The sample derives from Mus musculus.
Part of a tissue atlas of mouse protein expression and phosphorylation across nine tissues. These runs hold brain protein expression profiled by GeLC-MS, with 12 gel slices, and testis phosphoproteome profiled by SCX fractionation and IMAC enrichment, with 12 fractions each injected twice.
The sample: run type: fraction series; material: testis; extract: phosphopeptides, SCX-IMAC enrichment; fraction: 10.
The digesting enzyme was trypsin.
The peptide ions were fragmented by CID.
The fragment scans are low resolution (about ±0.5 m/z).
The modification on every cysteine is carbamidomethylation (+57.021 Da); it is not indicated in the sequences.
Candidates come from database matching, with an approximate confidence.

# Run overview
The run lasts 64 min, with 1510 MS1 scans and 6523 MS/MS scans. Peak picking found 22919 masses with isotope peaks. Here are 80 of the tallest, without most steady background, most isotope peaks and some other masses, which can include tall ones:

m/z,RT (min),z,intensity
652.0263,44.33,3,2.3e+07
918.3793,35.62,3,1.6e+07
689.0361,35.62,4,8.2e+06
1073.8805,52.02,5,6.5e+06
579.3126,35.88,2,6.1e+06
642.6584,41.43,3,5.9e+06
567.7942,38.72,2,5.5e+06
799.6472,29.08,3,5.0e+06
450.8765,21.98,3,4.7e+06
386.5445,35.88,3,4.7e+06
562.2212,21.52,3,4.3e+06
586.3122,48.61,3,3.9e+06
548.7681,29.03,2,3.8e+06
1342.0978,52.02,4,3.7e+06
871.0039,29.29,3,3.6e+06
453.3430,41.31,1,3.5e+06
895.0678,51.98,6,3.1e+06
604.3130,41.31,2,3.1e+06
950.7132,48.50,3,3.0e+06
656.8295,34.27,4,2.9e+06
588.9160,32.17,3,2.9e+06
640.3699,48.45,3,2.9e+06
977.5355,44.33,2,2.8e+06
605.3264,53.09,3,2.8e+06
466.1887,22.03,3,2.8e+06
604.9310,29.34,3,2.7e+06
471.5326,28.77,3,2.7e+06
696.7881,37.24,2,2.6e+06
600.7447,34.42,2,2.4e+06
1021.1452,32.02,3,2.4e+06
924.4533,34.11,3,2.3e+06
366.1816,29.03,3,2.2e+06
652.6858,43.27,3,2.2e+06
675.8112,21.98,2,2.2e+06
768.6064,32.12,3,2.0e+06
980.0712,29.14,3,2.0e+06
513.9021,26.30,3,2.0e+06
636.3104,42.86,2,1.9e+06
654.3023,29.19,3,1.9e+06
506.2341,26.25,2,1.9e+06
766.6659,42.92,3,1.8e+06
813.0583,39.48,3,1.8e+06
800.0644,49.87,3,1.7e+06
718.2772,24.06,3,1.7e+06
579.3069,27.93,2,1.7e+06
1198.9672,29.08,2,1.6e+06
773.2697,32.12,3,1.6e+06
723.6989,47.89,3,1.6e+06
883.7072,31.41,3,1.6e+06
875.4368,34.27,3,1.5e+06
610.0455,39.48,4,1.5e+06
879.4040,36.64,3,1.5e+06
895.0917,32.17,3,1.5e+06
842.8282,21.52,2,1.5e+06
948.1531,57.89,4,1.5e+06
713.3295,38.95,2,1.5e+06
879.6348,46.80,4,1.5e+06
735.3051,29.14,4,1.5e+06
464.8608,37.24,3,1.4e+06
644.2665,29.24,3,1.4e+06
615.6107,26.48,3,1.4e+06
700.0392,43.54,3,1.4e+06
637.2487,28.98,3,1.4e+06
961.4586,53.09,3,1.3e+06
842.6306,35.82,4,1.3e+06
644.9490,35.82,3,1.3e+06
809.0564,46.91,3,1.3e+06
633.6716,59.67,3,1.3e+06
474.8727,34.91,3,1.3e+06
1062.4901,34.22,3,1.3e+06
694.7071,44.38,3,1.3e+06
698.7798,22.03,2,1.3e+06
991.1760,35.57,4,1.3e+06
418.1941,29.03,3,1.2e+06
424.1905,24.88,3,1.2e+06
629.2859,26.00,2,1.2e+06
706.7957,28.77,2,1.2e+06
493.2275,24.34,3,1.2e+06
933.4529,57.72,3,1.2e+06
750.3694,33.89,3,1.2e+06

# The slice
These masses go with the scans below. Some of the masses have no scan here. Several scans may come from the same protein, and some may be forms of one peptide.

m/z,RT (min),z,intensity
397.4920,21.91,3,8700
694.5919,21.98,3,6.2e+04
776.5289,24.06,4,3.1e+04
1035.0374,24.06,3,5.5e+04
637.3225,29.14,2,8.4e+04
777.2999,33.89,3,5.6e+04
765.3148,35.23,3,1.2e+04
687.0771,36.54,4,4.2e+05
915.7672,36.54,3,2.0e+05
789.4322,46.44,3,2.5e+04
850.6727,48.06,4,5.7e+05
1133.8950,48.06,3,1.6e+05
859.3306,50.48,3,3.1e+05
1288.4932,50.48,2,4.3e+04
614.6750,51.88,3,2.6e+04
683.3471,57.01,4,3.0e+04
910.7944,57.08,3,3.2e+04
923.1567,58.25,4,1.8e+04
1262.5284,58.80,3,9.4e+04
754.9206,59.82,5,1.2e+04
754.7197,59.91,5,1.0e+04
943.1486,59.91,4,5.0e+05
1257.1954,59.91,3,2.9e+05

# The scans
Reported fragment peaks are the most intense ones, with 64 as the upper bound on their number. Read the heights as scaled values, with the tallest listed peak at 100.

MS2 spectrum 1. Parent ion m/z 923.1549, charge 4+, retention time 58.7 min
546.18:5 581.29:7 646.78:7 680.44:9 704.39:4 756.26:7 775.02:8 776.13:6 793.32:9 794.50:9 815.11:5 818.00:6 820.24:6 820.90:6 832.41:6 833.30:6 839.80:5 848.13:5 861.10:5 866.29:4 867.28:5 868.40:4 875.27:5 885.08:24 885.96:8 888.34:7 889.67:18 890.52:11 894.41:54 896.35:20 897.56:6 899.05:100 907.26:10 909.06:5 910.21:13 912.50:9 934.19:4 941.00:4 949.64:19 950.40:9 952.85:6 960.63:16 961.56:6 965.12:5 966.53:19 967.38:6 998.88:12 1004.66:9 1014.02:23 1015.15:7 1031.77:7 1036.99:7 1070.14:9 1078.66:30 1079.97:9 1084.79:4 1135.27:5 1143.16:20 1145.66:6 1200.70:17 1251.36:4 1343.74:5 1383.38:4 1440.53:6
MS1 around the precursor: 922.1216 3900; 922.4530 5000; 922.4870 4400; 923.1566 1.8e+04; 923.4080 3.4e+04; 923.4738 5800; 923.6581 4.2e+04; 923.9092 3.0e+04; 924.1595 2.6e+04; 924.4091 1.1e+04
Top hit: NHTPMVINS[Phospho]DTDEEEEEEEEEVSAALTLAHLK
Certainty: 75%
Could also be: NHT[Phospho]PMVINSDTDEEEEEEEEEVSAALTLAHLK - 5%; NHTPMVINSDT[Phospho]DEEEEEEEEEVSAALTLAHLK - 5%
Labelled peaks (top candidate): 546.18: b(10)-H3PO4(2+); 680.44: b(6); 793.32: b(7); 832.41: b(14)(2+); 885.08: y(16)(2+); 899.05: precursor-H3PO4(4+); 907.26: b(8); 912.50: b(16)-H3PO4(2+); 949.64: y(17)(2+); 966.53: y(25)(3+); 1014.02: y(18)(2+); 1078.66: y(19)(2+); 1143.16: y(20)(2+); 1200.70: y(21)(2+)

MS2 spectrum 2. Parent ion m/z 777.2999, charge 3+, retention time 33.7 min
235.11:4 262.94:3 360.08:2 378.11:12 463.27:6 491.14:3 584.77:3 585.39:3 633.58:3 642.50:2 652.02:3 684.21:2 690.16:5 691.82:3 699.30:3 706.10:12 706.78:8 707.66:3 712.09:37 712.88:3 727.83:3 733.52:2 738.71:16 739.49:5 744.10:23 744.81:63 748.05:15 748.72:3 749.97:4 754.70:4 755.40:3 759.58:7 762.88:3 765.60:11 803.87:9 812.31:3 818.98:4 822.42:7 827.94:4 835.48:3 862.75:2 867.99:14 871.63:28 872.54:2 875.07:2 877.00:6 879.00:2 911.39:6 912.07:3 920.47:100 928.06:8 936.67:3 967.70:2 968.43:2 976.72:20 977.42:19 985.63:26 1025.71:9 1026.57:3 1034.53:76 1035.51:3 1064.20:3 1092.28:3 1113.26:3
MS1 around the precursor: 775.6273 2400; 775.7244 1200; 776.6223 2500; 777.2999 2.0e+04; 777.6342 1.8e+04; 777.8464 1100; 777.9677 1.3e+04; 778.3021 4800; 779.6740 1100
Top hit: DFDISEQNDS[Phospho]S[Phospho]DEEKQRK
Certainty: 99%
Could also be: nothing close
Labelled peaks: 235.11: a(2); 360.08: b(3)-H2O; 378.11: b(3); 491.14: b(4); 642.50: y(10)-H3PO4(2+); 699.30: y(11)-H3PO4(2+); 744.81: precursor-H3PO4(3+); 748.05: y(11)(2+) or b(12)-H2O(2+); 812.31: y(12)(2+); 827.94: y(13)-H3PO4(2+); 835.48: b(7); 867.99: y(13)-H2O(2+); 871.63: y(14)-H3PO4(2+); 877.00: y(13)(2+); 920.47: y(14)(2+); 928.06: y(15)-H3PO4(2+); 976.72: y(15)(2+); 985.63: y(16)-H3PO4(2+); 1025.71: y(16)-H2O(2+) or y(16)-NH3(2+); 1034.53: y(16)(2+)

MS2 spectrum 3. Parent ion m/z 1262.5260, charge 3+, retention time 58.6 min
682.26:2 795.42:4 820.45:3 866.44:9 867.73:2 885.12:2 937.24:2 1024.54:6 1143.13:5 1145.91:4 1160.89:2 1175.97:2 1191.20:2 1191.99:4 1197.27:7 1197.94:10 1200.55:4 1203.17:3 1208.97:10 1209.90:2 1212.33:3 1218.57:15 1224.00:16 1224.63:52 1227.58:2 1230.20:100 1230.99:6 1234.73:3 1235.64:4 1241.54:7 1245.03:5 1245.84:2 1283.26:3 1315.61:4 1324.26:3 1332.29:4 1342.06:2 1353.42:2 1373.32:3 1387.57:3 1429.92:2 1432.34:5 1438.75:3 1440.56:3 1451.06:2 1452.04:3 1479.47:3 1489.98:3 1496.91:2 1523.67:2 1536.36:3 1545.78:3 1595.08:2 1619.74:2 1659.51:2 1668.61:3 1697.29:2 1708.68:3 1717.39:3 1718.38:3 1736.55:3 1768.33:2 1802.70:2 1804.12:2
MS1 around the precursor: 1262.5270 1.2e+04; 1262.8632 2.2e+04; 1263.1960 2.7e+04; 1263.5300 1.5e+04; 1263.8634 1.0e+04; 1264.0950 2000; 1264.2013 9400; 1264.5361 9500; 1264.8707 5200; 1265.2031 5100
Top hit: NHTPM[Oxidation]VINS[Phospho]DT[Phospho]DEEEEEEEEEVSAALTLAHLK
Certainty: 80%
Could also be: NHT[Phospho]PM[Oxidation]VINS[Phospho]DTDEEEEEEEEEVSAALTLAHLK - 10%
Labelled peaks (top candidate): 682.26: y(6); 795.42: y(7); 820.45: y(15)(2+); 866.44: y(8); 885.12: y(16)(2+); 1024.54: y(10); 1143.13: y(20)(2+); 1200.55: y(21)(2+); 1218.57: b(20)-H3PO4(2+); 1224.63: y(31)(3+); 1230.20: precursor-H3PO4(3+); 1234.73: y(12)-H2O; 1235.64: y(12)-NH3; 1545.78: y(26)(2+); 1619.74: y(28)-H3PO4(2+); 1717.39: y(29)(2+)

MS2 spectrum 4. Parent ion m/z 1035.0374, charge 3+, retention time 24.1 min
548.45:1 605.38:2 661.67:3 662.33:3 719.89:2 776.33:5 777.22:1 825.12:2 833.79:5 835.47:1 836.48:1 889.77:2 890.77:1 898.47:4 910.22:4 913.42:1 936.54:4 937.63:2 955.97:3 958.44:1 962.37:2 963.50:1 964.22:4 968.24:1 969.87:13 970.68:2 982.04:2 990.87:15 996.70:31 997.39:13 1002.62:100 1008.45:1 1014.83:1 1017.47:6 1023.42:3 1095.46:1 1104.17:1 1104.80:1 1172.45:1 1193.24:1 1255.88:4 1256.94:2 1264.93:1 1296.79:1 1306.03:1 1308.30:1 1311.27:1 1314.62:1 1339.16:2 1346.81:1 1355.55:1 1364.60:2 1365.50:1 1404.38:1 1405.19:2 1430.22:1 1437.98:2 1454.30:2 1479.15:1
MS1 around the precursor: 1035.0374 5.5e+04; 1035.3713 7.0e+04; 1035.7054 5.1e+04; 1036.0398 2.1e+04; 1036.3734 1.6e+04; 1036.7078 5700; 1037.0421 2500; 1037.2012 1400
Top hit: NYAES[Phospho]DHS[Phospho]EDEDNDNNSATTEESNKK
Certainty: 90%
Could also be: NY[Phospho]AESDHS[Phospho]EDEDNDNNSATTEESNKK - 5%
Labelled peaks (top candidate): 605.38: y(5); 661.67: y(12)(2+); 662.33: b(6)-H3PO4; 898.47: y(16)(2+); 910.22: y(24)-H3PO4(3+); 936.54: y(8); 937.63: y(8) iso1; 955.97: y(17)(2+); 997.39: y(25)(3+); 1002.62: precursor-H3PO4(3+)

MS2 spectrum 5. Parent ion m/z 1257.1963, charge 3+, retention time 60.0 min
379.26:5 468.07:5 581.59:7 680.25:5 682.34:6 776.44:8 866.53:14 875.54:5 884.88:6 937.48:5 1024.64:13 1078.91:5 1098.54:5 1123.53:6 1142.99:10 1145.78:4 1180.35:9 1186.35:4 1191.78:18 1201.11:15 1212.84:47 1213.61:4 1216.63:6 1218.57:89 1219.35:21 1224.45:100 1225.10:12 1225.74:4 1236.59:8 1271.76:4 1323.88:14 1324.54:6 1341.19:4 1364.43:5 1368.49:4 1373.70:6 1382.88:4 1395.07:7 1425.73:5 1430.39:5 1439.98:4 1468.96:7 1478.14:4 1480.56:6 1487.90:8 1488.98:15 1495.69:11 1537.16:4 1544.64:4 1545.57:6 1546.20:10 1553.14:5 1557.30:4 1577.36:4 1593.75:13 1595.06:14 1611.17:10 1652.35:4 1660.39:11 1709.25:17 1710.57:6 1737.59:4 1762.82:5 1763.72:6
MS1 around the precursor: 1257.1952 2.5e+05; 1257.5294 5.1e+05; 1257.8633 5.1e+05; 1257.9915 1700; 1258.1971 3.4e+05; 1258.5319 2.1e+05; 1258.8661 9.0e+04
Top hit: NHTPMVINS[Phospho]DT[Phospho]DEEEEEEEEEVSAALTLAHLK
Certainty: 98%
Could also be: nothing close
Labelled peaks: 379.26: y(3)-H2O; 680.25: b(6); 776.44: b(7)-NH3; 866.53: y(8); 1024.64: y(10); 1078.91: y(19)(2+); 1142.99: y(20)(2+); 1191.78: y(21)-H2O(2+); 1224.45: precursor-H3PO4(3+); 1323.88: b(21)(2+); 1368.49: b(23)-H3PO4(2+); 1373.70: b(22)(2+); 1487.90: b(25)(2+); 1488.98: y(25)(2+); 1495.69: b(26)-H3PO4(2+); 1544.64: b(26)(2+); 1595.06: b(27)(2+) or y(27)(2+); 1660.39: y(29)-H3PO4(2+); 1709.25: y(29)(2+)

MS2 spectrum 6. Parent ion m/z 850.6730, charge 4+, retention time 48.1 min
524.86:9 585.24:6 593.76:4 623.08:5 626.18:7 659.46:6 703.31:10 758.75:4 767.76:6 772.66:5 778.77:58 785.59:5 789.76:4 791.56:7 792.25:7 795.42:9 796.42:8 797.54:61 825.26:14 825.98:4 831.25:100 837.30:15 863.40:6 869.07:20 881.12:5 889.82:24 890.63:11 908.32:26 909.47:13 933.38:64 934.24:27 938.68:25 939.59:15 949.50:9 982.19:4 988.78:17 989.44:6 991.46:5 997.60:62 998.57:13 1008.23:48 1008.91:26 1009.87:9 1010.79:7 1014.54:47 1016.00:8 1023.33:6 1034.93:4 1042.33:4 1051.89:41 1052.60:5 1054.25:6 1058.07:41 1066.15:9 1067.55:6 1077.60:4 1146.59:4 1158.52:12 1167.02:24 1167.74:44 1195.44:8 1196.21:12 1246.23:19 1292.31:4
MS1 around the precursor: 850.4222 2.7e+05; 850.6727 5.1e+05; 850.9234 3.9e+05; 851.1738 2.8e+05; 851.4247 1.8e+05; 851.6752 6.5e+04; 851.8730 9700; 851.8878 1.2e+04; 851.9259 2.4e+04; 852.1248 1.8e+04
Top hit: VQMPEPLLTGPEIQSPTSTEQSVT[Phospho]PDRKPR isolated at M+1
Certainty: 65%
Could also be: VQMPEPLLTGPEIQSPTS[Phospho]TEQSVTPDRKPR isolated at M+1 - 10%; VQMPEPLLTGPEIQSPTSTEQS[Phospho]VTPDRKPR isolated at M+1 - 10%; another sequence or form - 15%
Labelled peaks (top candidate): 524.86: y(8)(2+); 585.24: b(5); 703.31: y(18)(3+) or b(13)(2+); 778.77: y(20)(3+); 795.42: b(7); 797.54: y(21)(3+); 831.25: y(22)(3+); 869.07: y(23)(3+); 889.82: y(15)(2+); 908.32: b(8); 909.47: b(8) iso1; 933.38: y(16)(2+); 949.50: y(7); 991.46: b(9)-H2O; 997.60: y(17)(2+); 1014.54: y(27)(3+); 1054.25: y(18)(2+); 1058.07: y(28)(3+); 1167.02: y(20)(2+) or b(22)-H2O(2+); 1195.44: y(21)(2+); 1246.23: y(22)(2+)

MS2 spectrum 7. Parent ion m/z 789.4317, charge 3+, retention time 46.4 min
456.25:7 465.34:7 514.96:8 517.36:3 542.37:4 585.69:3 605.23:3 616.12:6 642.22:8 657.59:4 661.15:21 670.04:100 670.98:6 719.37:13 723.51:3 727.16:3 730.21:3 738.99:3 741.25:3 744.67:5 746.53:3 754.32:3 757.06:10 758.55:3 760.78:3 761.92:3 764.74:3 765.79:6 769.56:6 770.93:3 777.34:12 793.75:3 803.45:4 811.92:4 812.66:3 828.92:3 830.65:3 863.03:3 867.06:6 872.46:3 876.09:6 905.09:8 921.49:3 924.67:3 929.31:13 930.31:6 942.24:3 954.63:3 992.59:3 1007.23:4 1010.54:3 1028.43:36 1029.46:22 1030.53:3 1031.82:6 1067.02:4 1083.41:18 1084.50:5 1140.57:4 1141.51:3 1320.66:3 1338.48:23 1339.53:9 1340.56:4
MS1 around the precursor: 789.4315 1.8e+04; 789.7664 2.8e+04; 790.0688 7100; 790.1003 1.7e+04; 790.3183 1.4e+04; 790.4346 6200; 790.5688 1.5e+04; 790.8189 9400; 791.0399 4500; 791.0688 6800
Top hit: SSIKTPESVVPTGPELQPLTSAK
Certainty: 99%
Could also be: nothing close
Labelled peaks: 514.96: b(10)(2+); 616.12: y(6); 642.22: b(13)(2+); 661.15: y(13)-NH3(2+) or y(13)-H2O(2+); 670.04: y(13)(2+); 719.37: y(14)(2+); 811.92: b(16)(2+); 929.31: b(9); 930.31: b(9) iso1; 1028.43: b(10); 1029.46: b(10) iso1; 1083.41: y(10); 1084.50: y(10) iso1; 1338.48: y(13); 1339.53: y(13) iso1

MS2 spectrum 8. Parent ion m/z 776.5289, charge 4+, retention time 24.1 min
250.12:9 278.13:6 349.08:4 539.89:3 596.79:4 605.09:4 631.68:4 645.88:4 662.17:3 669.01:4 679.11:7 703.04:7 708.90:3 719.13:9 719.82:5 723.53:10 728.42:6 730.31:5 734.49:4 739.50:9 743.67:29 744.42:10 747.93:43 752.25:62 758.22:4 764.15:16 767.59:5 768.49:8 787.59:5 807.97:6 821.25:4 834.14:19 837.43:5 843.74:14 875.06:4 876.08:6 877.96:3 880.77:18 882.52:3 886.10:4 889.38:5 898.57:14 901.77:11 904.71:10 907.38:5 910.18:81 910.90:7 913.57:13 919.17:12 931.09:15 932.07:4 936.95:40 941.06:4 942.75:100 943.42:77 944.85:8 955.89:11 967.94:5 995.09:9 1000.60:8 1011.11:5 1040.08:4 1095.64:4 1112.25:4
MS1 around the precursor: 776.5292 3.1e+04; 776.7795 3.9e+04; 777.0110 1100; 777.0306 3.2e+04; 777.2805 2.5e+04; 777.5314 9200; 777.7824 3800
Top hit: NYAES[Phospho]DHS[Phospho]EDEDNDNNSATTEESNKK
Certainty: 30%
Could also be: NYAES[Phospho]DHSEDEDNDNNS[Phospho]ATTEESNKK - 10%; NYAESDHS[Phospho]EDEDNDNNS[Phospho]ATTEESNKK - 10%; NYAES[Phospho]DHSEDEDNDNNSAT[Phospho]TEESNKK - 5%; another sequence or form - 45%
Labelled peaks (top candidate): 250.12: a(2); 278.13: b(2); 349.08: b(3); 719.13: b(11)(2+) or y(13)(2+); 734.49: y(6); 752.25: precursor-H3PO4(4+); 834.14: y(15)(2+) or b(13)(2+); 898.57: y(16)(2+); 910.18: y(24)-H3PO4(3+); 919.17: y(23)(3+); 942.75: y(24)(3+); 955.89: y(17)(2+)

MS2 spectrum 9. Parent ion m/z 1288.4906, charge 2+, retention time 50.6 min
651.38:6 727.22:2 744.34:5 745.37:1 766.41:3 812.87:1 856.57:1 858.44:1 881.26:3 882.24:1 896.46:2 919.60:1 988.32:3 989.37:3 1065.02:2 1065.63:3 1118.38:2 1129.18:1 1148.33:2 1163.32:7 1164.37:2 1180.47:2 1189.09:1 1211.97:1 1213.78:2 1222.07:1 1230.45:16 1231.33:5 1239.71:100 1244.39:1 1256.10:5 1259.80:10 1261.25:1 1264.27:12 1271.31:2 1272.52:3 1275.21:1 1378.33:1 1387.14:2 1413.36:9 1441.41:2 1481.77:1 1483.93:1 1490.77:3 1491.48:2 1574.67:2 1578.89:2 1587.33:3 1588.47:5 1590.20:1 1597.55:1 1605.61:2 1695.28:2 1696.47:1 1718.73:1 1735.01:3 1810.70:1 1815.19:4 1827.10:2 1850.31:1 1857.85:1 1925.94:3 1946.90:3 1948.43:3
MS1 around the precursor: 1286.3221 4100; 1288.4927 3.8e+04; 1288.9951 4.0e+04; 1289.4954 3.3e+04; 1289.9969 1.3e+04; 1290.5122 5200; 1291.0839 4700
Top hit: AKNWEDEDFYDS[Phospho]DDDTFLDR
Certainty: 99%
Could also be: nothing close
Labelled peaks: 651.38: y(5); 744.34: b(6); 745.37: b(6) iso1; 766.41: y(6); 881.26: y(7); 882.24: y(7) iso1; 988.32: b(8); 1118.38: b(9)-NH3; 1163.32: y(9); 1164.37: y(9) iso1; 1180.47: y(10)-H3PO4; 1239.71: precursor-H3PO4(2+); 1413.36: b(11); 1490.77: y(12)-H3PO4; 1588.47: y(12); 1597.55: b(13)-H3PO4; 1605.61: y(13)-H3PO4; 1695.28: b(13); 1696.47: b(13) iso1

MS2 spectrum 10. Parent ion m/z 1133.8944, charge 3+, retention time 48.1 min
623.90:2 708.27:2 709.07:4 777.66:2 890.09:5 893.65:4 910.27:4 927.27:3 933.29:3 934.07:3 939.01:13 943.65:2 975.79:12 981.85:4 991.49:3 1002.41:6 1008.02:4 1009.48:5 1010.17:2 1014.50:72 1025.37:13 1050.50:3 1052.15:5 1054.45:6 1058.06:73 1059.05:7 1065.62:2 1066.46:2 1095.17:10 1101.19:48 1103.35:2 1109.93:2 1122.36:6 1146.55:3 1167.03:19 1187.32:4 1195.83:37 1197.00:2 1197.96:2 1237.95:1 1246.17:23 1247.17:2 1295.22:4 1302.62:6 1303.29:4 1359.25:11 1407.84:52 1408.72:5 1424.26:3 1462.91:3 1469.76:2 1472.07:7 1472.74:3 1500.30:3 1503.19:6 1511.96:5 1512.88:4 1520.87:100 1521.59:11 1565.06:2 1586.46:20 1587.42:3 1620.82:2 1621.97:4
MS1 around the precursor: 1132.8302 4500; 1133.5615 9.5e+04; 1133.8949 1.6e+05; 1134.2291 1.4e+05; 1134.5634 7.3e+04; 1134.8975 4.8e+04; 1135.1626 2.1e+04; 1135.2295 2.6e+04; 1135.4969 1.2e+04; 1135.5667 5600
Top hit: VQMPEPLLTGPEIQSPTSTEQSVT[Phospho]PDRKPR isolated at M+1
Certainty: 35%
Could also be: VQMPEPLLTGPEIQSPTSTEQS[Phospho]VTPDRKPR isolated at M+1 - 20%; VQMPEPLLTGPEIQSPTS[Phospho]TEQSVTPDRKPR isolated at M+1 - 20%; VQMPEPLLTGPEIQSPTST[Phospho]EQSVTPDRKPR isolated at M+1 - 5%; another sequence or form - 20%
Labelled peaks (top candidate): 890.09: y(15)(2+); 939.01: y(25)(3+); 991.49: b(9)-H2O; 1009.48: b(9); 1014.50: y(27)(3+); 1025.37: y(28)-H3PO4(3+); 1058.06: y(28)(3+); 1066.46: b(10); 1101.19: precursor-H3PO4(3+); 1167.03: y(20)(2+) or b(22)-H2O(2+); 1195.83: y(21)(2+); 1246.17: y(22)(2+); 1302.62: y(23)(2+); 1359.25: y(24)(2+); 1407.84: y(25)(2+); 1500.30: b(27)(2+); 1520.87: y(27)(2+); 1586.46: y(28)(2+); 1620.82: b(15)

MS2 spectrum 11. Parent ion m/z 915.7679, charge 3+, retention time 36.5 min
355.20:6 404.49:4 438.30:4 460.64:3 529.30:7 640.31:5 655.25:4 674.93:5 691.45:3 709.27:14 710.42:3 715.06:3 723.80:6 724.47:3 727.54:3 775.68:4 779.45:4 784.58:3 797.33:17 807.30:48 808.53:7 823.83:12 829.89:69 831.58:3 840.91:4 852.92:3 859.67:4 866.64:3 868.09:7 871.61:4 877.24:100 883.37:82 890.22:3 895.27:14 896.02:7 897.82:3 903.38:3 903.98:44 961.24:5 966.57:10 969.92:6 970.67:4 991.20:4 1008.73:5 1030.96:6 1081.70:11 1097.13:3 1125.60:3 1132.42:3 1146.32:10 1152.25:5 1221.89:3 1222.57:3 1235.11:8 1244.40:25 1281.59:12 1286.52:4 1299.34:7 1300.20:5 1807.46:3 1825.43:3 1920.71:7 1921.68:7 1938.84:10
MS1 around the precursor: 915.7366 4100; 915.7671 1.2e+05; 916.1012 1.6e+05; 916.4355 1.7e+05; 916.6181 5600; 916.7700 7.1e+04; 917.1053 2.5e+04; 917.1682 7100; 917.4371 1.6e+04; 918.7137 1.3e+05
Top hit: EEPVETEVKEEPQETAIPT[Phospho]PEKR
Certainty: 99%
Could also be: nothing close
Labelled peaks: 355.20: y(6)-H3PO4(2+); 460.64: y(7)(2+); 529.30: y(4); 674.93: y(12)-H3PO4(2+); 709.27: y(6)-H3PO4; 723.80: y(12)(2+); 779.45: y(13)-H2O(2+); 807.30: y(6); 823.83: y(21)-H2O(3+); 829.89: y(21)(3+); 852.92: y(14)(2+); 868.09: y(15)-H3PO4(2+); 883.37: precursor-H3PO4(3+); 895.27: b(8)-H2O; 903.38: y(7)-NH3; 966.57: y(16)(2+); 969.92: b(17)(2+); 1030.96: y(17)(2+); 1081.70: y(18)(2+); 1097.13: y(19)-H3PO4(2+); 1146.32: y(19)(2+); 1221.89: b(21)(2+); 1235.11: y(21)-H2O(2+); 1244.40: y(21)(2+); 1281.59: b(11)-H2O; 1938.84: b(17)

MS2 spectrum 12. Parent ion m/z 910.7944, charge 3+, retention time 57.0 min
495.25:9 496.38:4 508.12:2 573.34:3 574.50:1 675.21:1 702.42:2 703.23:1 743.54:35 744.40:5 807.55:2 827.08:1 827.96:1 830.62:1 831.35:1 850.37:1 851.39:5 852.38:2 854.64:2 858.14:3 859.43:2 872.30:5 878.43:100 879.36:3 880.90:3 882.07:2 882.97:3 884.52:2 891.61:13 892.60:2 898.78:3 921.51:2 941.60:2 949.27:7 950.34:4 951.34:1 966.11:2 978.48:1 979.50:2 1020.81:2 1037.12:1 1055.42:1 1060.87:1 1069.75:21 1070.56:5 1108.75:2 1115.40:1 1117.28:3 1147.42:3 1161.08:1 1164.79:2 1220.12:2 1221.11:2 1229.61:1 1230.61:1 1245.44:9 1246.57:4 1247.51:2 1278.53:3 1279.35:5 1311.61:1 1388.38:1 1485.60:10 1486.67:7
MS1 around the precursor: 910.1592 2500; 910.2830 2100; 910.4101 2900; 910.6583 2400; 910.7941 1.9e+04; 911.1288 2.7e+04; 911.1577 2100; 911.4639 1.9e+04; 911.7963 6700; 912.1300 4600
Top hit: VGRLS[Phospho]PCVPAKPPLAEFEEGLLDR
Certainty: 99%
Could also be: nothing close
Labelled peaks: 495.25: b(5)-H3PO4; 496.38: b(5)-H3PO4 iso1; 573.34: y(5); 574.50: y(5) iso1; 743.54: y(13)(2+); 807.55: y(14)(2+); 851.39: b(8)-H3PO4; 852.38: b(8)-H3PO4 iso1; 878.43: precursor-H3PO4(3+); 891.61: y(16)(2+); 949.27: b(8); 1069.75: y(19)(2+); 1117.28: b(10); 1147.42: b(11)-H3PO4; 1245.44: b(11); 1246.57: b(11) iso1; 1485.60: y(13); 1486.67: y(13) iso1

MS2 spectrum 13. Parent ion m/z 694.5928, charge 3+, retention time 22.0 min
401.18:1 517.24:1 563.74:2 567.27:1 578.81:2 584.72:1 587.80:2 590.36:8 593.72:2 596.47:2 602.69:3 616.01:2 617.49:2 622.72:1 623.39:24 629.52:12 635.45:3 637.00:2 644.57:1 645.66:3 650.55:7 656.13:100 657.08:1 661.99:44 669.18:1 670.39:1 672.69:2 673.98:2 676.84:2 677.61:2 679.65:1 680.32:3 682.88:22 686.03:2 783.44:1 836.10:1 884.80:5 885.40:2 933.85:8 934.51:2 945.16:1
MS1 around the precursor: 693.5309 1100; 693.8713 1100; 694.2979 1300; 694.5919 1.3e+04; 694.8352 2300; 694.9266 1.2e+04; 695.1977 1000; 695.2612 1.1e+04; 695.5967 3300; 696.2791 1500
Top hit: not identified

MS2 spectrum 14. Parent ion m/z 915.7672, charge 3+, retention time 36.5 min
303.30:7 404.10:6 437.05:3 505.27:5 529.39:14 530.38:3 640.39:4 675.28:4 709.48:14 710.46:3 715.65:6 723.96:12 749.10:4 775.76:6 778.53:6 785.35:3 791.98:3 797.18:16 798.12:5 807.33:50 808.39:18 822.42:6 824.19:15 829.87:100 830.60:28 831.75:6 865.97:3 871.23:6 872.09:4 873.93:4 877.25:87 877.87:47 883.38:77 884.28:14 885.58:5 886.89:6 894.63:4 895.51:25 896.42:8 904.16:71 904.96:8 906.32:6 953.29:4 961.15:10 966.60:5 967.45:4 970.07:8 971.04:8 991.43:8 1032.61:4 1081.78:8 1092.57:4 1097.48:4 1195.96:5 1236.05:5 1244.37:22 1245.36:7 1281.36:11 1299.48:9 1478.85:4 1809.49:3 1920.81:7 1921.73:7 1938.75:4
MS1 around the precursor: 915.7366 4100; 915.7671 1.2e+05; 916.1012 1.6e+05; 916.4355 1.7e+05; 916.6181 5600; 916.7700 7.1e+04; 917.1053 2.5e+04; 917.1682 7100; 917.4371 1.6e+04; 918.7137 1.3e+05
Same precursor as scan 11 and at about the same time. The peaks in common include that scan's b(17)(2+), y(4), y(6), y(12)(2+), y(16)(2+), y(18)(2+), y(21)(2+) and y(21)(3+).
Top hit: EEPVETEVKEEPQETAIPT[Phospho]PEKR
Certainty: 99%
Could also be: nothing close
Labelled peaks: 303.30: y(2); 404.10: y(6)(2+); 437.05: b(4)-H2O; 529.39: y(4); 530.38: y(4) iso1; 709.48: y(6)-H3PO4; 723.96: y(12)(2+); 807.33: y(6); 808.39: y(6) iso1; 822.42: y(7)-H3PO4; 824.19: y(21)-NH3(3+) or y(21)-H2O(3+); 829.87: y(21)(3+); 877.87: b(15)(2+); 883.38: precursor-H3PO4(3+); 895.51: b(8)-H2O; 896.42: b(8)-H2O iso1; 961.15: b(17)-H2O(2+); 966.60: y(16)(2+); 970.07: b(17)(2+); 991.43: y(8); 1032.61: y(18)-H3PO4(2+); 1081.78: y(18)(2+); 1092.57: y(9); 1244.37: y(21)(2+); 1299.48: b(11); 1920.81: b(17)-H2O; 1921.73: b(17)-H2O iso1; 1938.75: b(17)

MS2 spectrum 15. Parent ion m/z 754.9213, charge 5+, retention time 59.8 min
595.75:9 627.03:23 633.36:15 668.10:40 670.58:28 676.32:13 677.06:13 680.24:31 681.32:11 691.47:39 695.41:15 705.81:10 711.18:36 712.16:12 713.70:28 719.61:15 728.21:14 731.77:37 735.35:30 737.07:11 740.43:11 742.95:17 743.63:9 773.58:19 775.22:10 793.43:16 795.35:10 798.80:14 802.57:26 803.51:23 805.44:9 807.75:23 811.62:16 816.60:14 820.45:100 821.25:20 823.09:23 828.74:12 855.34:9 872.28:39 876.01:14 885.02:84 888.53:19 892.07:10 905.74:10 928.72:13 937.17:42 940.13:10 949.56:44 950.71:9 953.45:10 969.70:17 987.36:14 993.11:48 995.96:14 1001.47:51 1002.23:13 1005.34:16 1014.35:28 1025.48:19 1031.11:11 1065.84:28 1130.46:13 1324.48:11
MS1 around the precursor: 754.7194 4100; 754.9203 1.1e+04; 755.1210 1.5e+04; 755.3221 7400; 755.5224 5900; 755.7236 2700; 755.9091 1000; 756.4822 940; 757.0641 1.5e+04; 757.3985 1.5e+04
Top hit: NHTPMVINS[Phospho]DT[Phospho]DEEEEEEEEEVSAALTLAHLK isolated at M+1
Certainty: 40%
Could also be: NHT[Phospho]PMVINS[Phospho]DTDEEEEEEEEEVSAALTLAHLK isolated at M+1 - 35%; NHT[Phospho]PMVINSDT[Phospho]DEEEEEEEEEVSAALTLAHLK isolated at M+1 - 15%
Labelled peaks (top candidate): 627.03: y(12)(2+); 680.24: b(6); 681.32: b(6) iso1; 691.47: y(13)(2+); 735.35: precursor-H3PO4(5+); 793.43: b(7); 807.75: b(13)(2+); 820.45: y(15)(2+); 872.28: b(14)(2+); 885.02: y(16)(2+); 937.17: b(15)(2+); 949.56: y(17)(2+); 1001.47: b(16)(2+); 1014.35: y(18)(2+); 1065.84: b(17)(2+); 1130.46: b(18)(2+)

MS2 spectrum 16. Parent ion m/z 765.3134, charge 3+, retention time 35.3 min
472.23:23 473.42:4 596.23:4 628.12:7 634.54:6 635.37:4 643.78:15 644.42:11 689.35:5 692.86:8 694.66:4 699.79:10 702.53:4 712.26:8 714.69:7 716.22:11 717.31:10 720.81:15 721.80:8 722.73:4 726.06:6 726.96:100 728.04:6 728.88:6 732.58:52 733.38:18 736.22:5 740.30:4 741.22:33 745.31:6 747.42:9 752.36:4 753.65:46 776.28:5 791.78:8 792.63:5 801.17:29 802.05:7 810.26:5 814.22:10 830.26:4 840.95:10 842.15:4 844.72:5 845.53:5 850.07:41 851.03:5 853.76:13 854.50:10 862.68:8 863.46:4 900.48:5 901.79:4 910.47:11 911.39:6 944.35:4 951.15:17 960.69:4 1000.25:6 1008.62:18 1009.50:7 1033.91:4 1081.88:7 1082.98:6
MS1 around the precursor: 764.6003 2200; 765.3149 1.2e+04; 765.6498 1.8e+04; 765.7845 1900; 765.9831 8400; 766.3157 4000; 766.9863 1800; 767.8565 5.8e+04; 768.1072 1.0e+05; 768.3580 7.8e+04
Top hit: MFDTTPHSGRSS[Phospho]PSSS[Phospho]PSLR
Certainty: 55%
Could also be: MFDTTPHSGRS[Phospho]SPSSS[Phospho]PSLR - 20%; MFDTTPHSGRSS[Phospho]PSS[Phospho]SPSLR - 5%; MFDTTPHS[Phospho]GRSSPSSS[Phospho]PSLR - 5%; another sequence or form - 15%
Labelled peaks (top candidate): 472.23: y(4); 473.42: y(4) iso1; 596.23: b(5); 643.78: b(12)-H3PO4(2+); 692.86: b(12)(2+); 732.58: precursor-H3PO4(3+); 741.22: b(13)(2+); 752.36: y(14)-H3PO4(2+); 801.17: y(14)(2+) or y(15)-H3PO4(2+); 830.26: b(7); 840.95: y(15)-H2O(2+); 850.07: y(15)(2+); 910.47: y(8); 951.15: y(17)(2+); 1008.62: y(18)(2+); 1081.88: y(19)(2+)

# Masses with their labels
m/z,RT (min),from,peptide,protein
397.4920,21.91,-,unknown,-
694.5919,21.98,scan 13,unknown,-
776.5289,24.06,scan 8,NYAES[Phospho]DHS[Phospho]EDEDNDNNSATTEESNKK (only a guess),"Rere, if the peptide is right"
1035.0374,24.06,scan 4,NYAES[Phospho]DHS[Phospho]EDEDNDNNSATTEESNKK (site uncertain),Rere
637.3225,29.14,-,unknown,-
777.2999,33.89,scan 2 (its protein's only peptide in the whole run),DFDISEQNDS[Phospho]S[Phospho]DEEKQRK,Dnajc1 (rests on one peptide)
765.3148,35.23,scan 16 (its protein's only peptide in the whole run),MFDTTPHSGRSS[Phospho]PSSS[Phospho]PSLR (site uncertain),Gramd1a (rests on one peptide)
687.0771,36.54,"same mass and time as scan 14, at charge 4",EEPVETEVKEEPQETAIPT[Phospho]PEKR,Mdc1
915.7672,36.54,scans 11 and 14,EEPVETEVKEEPQETAIPT[Phospho]PEKR,Mdc1
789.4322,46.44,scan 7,SSIKTPESVVPTGPELQPLTSAK,Mdc1
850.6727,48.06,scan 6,VQMPEPLLTGPEIQSPTSTEQSVT[Phospho]PDRKPR isolated at M+1 (site uncertain),Mdc1
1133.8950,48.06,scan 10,VQMPEPLLTGPEIQSPTSTEQSVT[Phospho]PDRKPR isolated at M+1 (only a guess),"Mdc1, if the peptide is right"
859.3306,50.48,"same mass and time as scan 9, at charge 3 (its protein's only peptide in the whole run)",AKNWEDEDFYDS[Phospho]DDDTFLDR,Slc4a1ap (rests on one peptide)
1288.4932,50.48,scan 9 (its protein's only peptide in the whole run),AKNWEDEDFYDS[Phospho]DDDTFLDR,Slc4a1ap (rests on one peptide)
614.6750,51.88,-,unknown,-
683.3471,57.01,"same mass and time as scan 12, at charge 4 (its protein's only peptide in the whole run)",VGRLS[Phospho]PCVPAKPPLAEFEEGLLDR,Nab2 (rests on one peptide)
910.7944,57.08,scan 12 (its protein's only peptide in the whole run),VGRLS[Phospho]PCVPAKPPLAEFEEGLLDR,Nab2 (rests on one peptide)
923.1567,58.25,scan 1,NHTPMVINS[Phospho]DTDEEEEEEEEEVSAALTLAHLK (site uncertain),a variant or close relative of Mdc1
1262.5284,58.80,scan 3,NHTPM[Oxidation]VINS[Phospho]DT[Phospho]DEEEEEEEEEVSAALTLAHLK (site uncertain),a variant or close relative of Mdc1
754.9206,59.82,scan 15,NHTPMVINS[Phospho]DT[Phospho]DEEEEEEEEEVSAALTLAHLK isolated at M+1 (site uncertain),a variant or close relative of Mdc1
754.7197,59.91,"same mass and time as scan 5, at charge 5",NHTPMVINS[Phospho]DT[Phospho]DEEEEEEEEEVSAALTLAHLK,a variant or close relative of Mdc1
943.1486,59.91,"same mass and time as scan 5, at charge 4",NHTPMVINS[Phospho]DT[Phospho]DEEEEEEEEEVSAALTLAHLK,a variant or close relative of Mdc1
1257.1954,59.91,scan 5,NHTPMVINS[Phospho]DT[Phospho]DEEEEEEEEEVSAALTLAHLK,a variant or close relative of Mdc1

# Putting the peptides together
- Scans 1, 3, 5, 6, 7, 11, 14 and 15: 4 peptides of Mediator of DNA damage checkpoint protein 1 (Mdc1, Q5PSV9) or of its close relatives. Scan 10 may belong here too.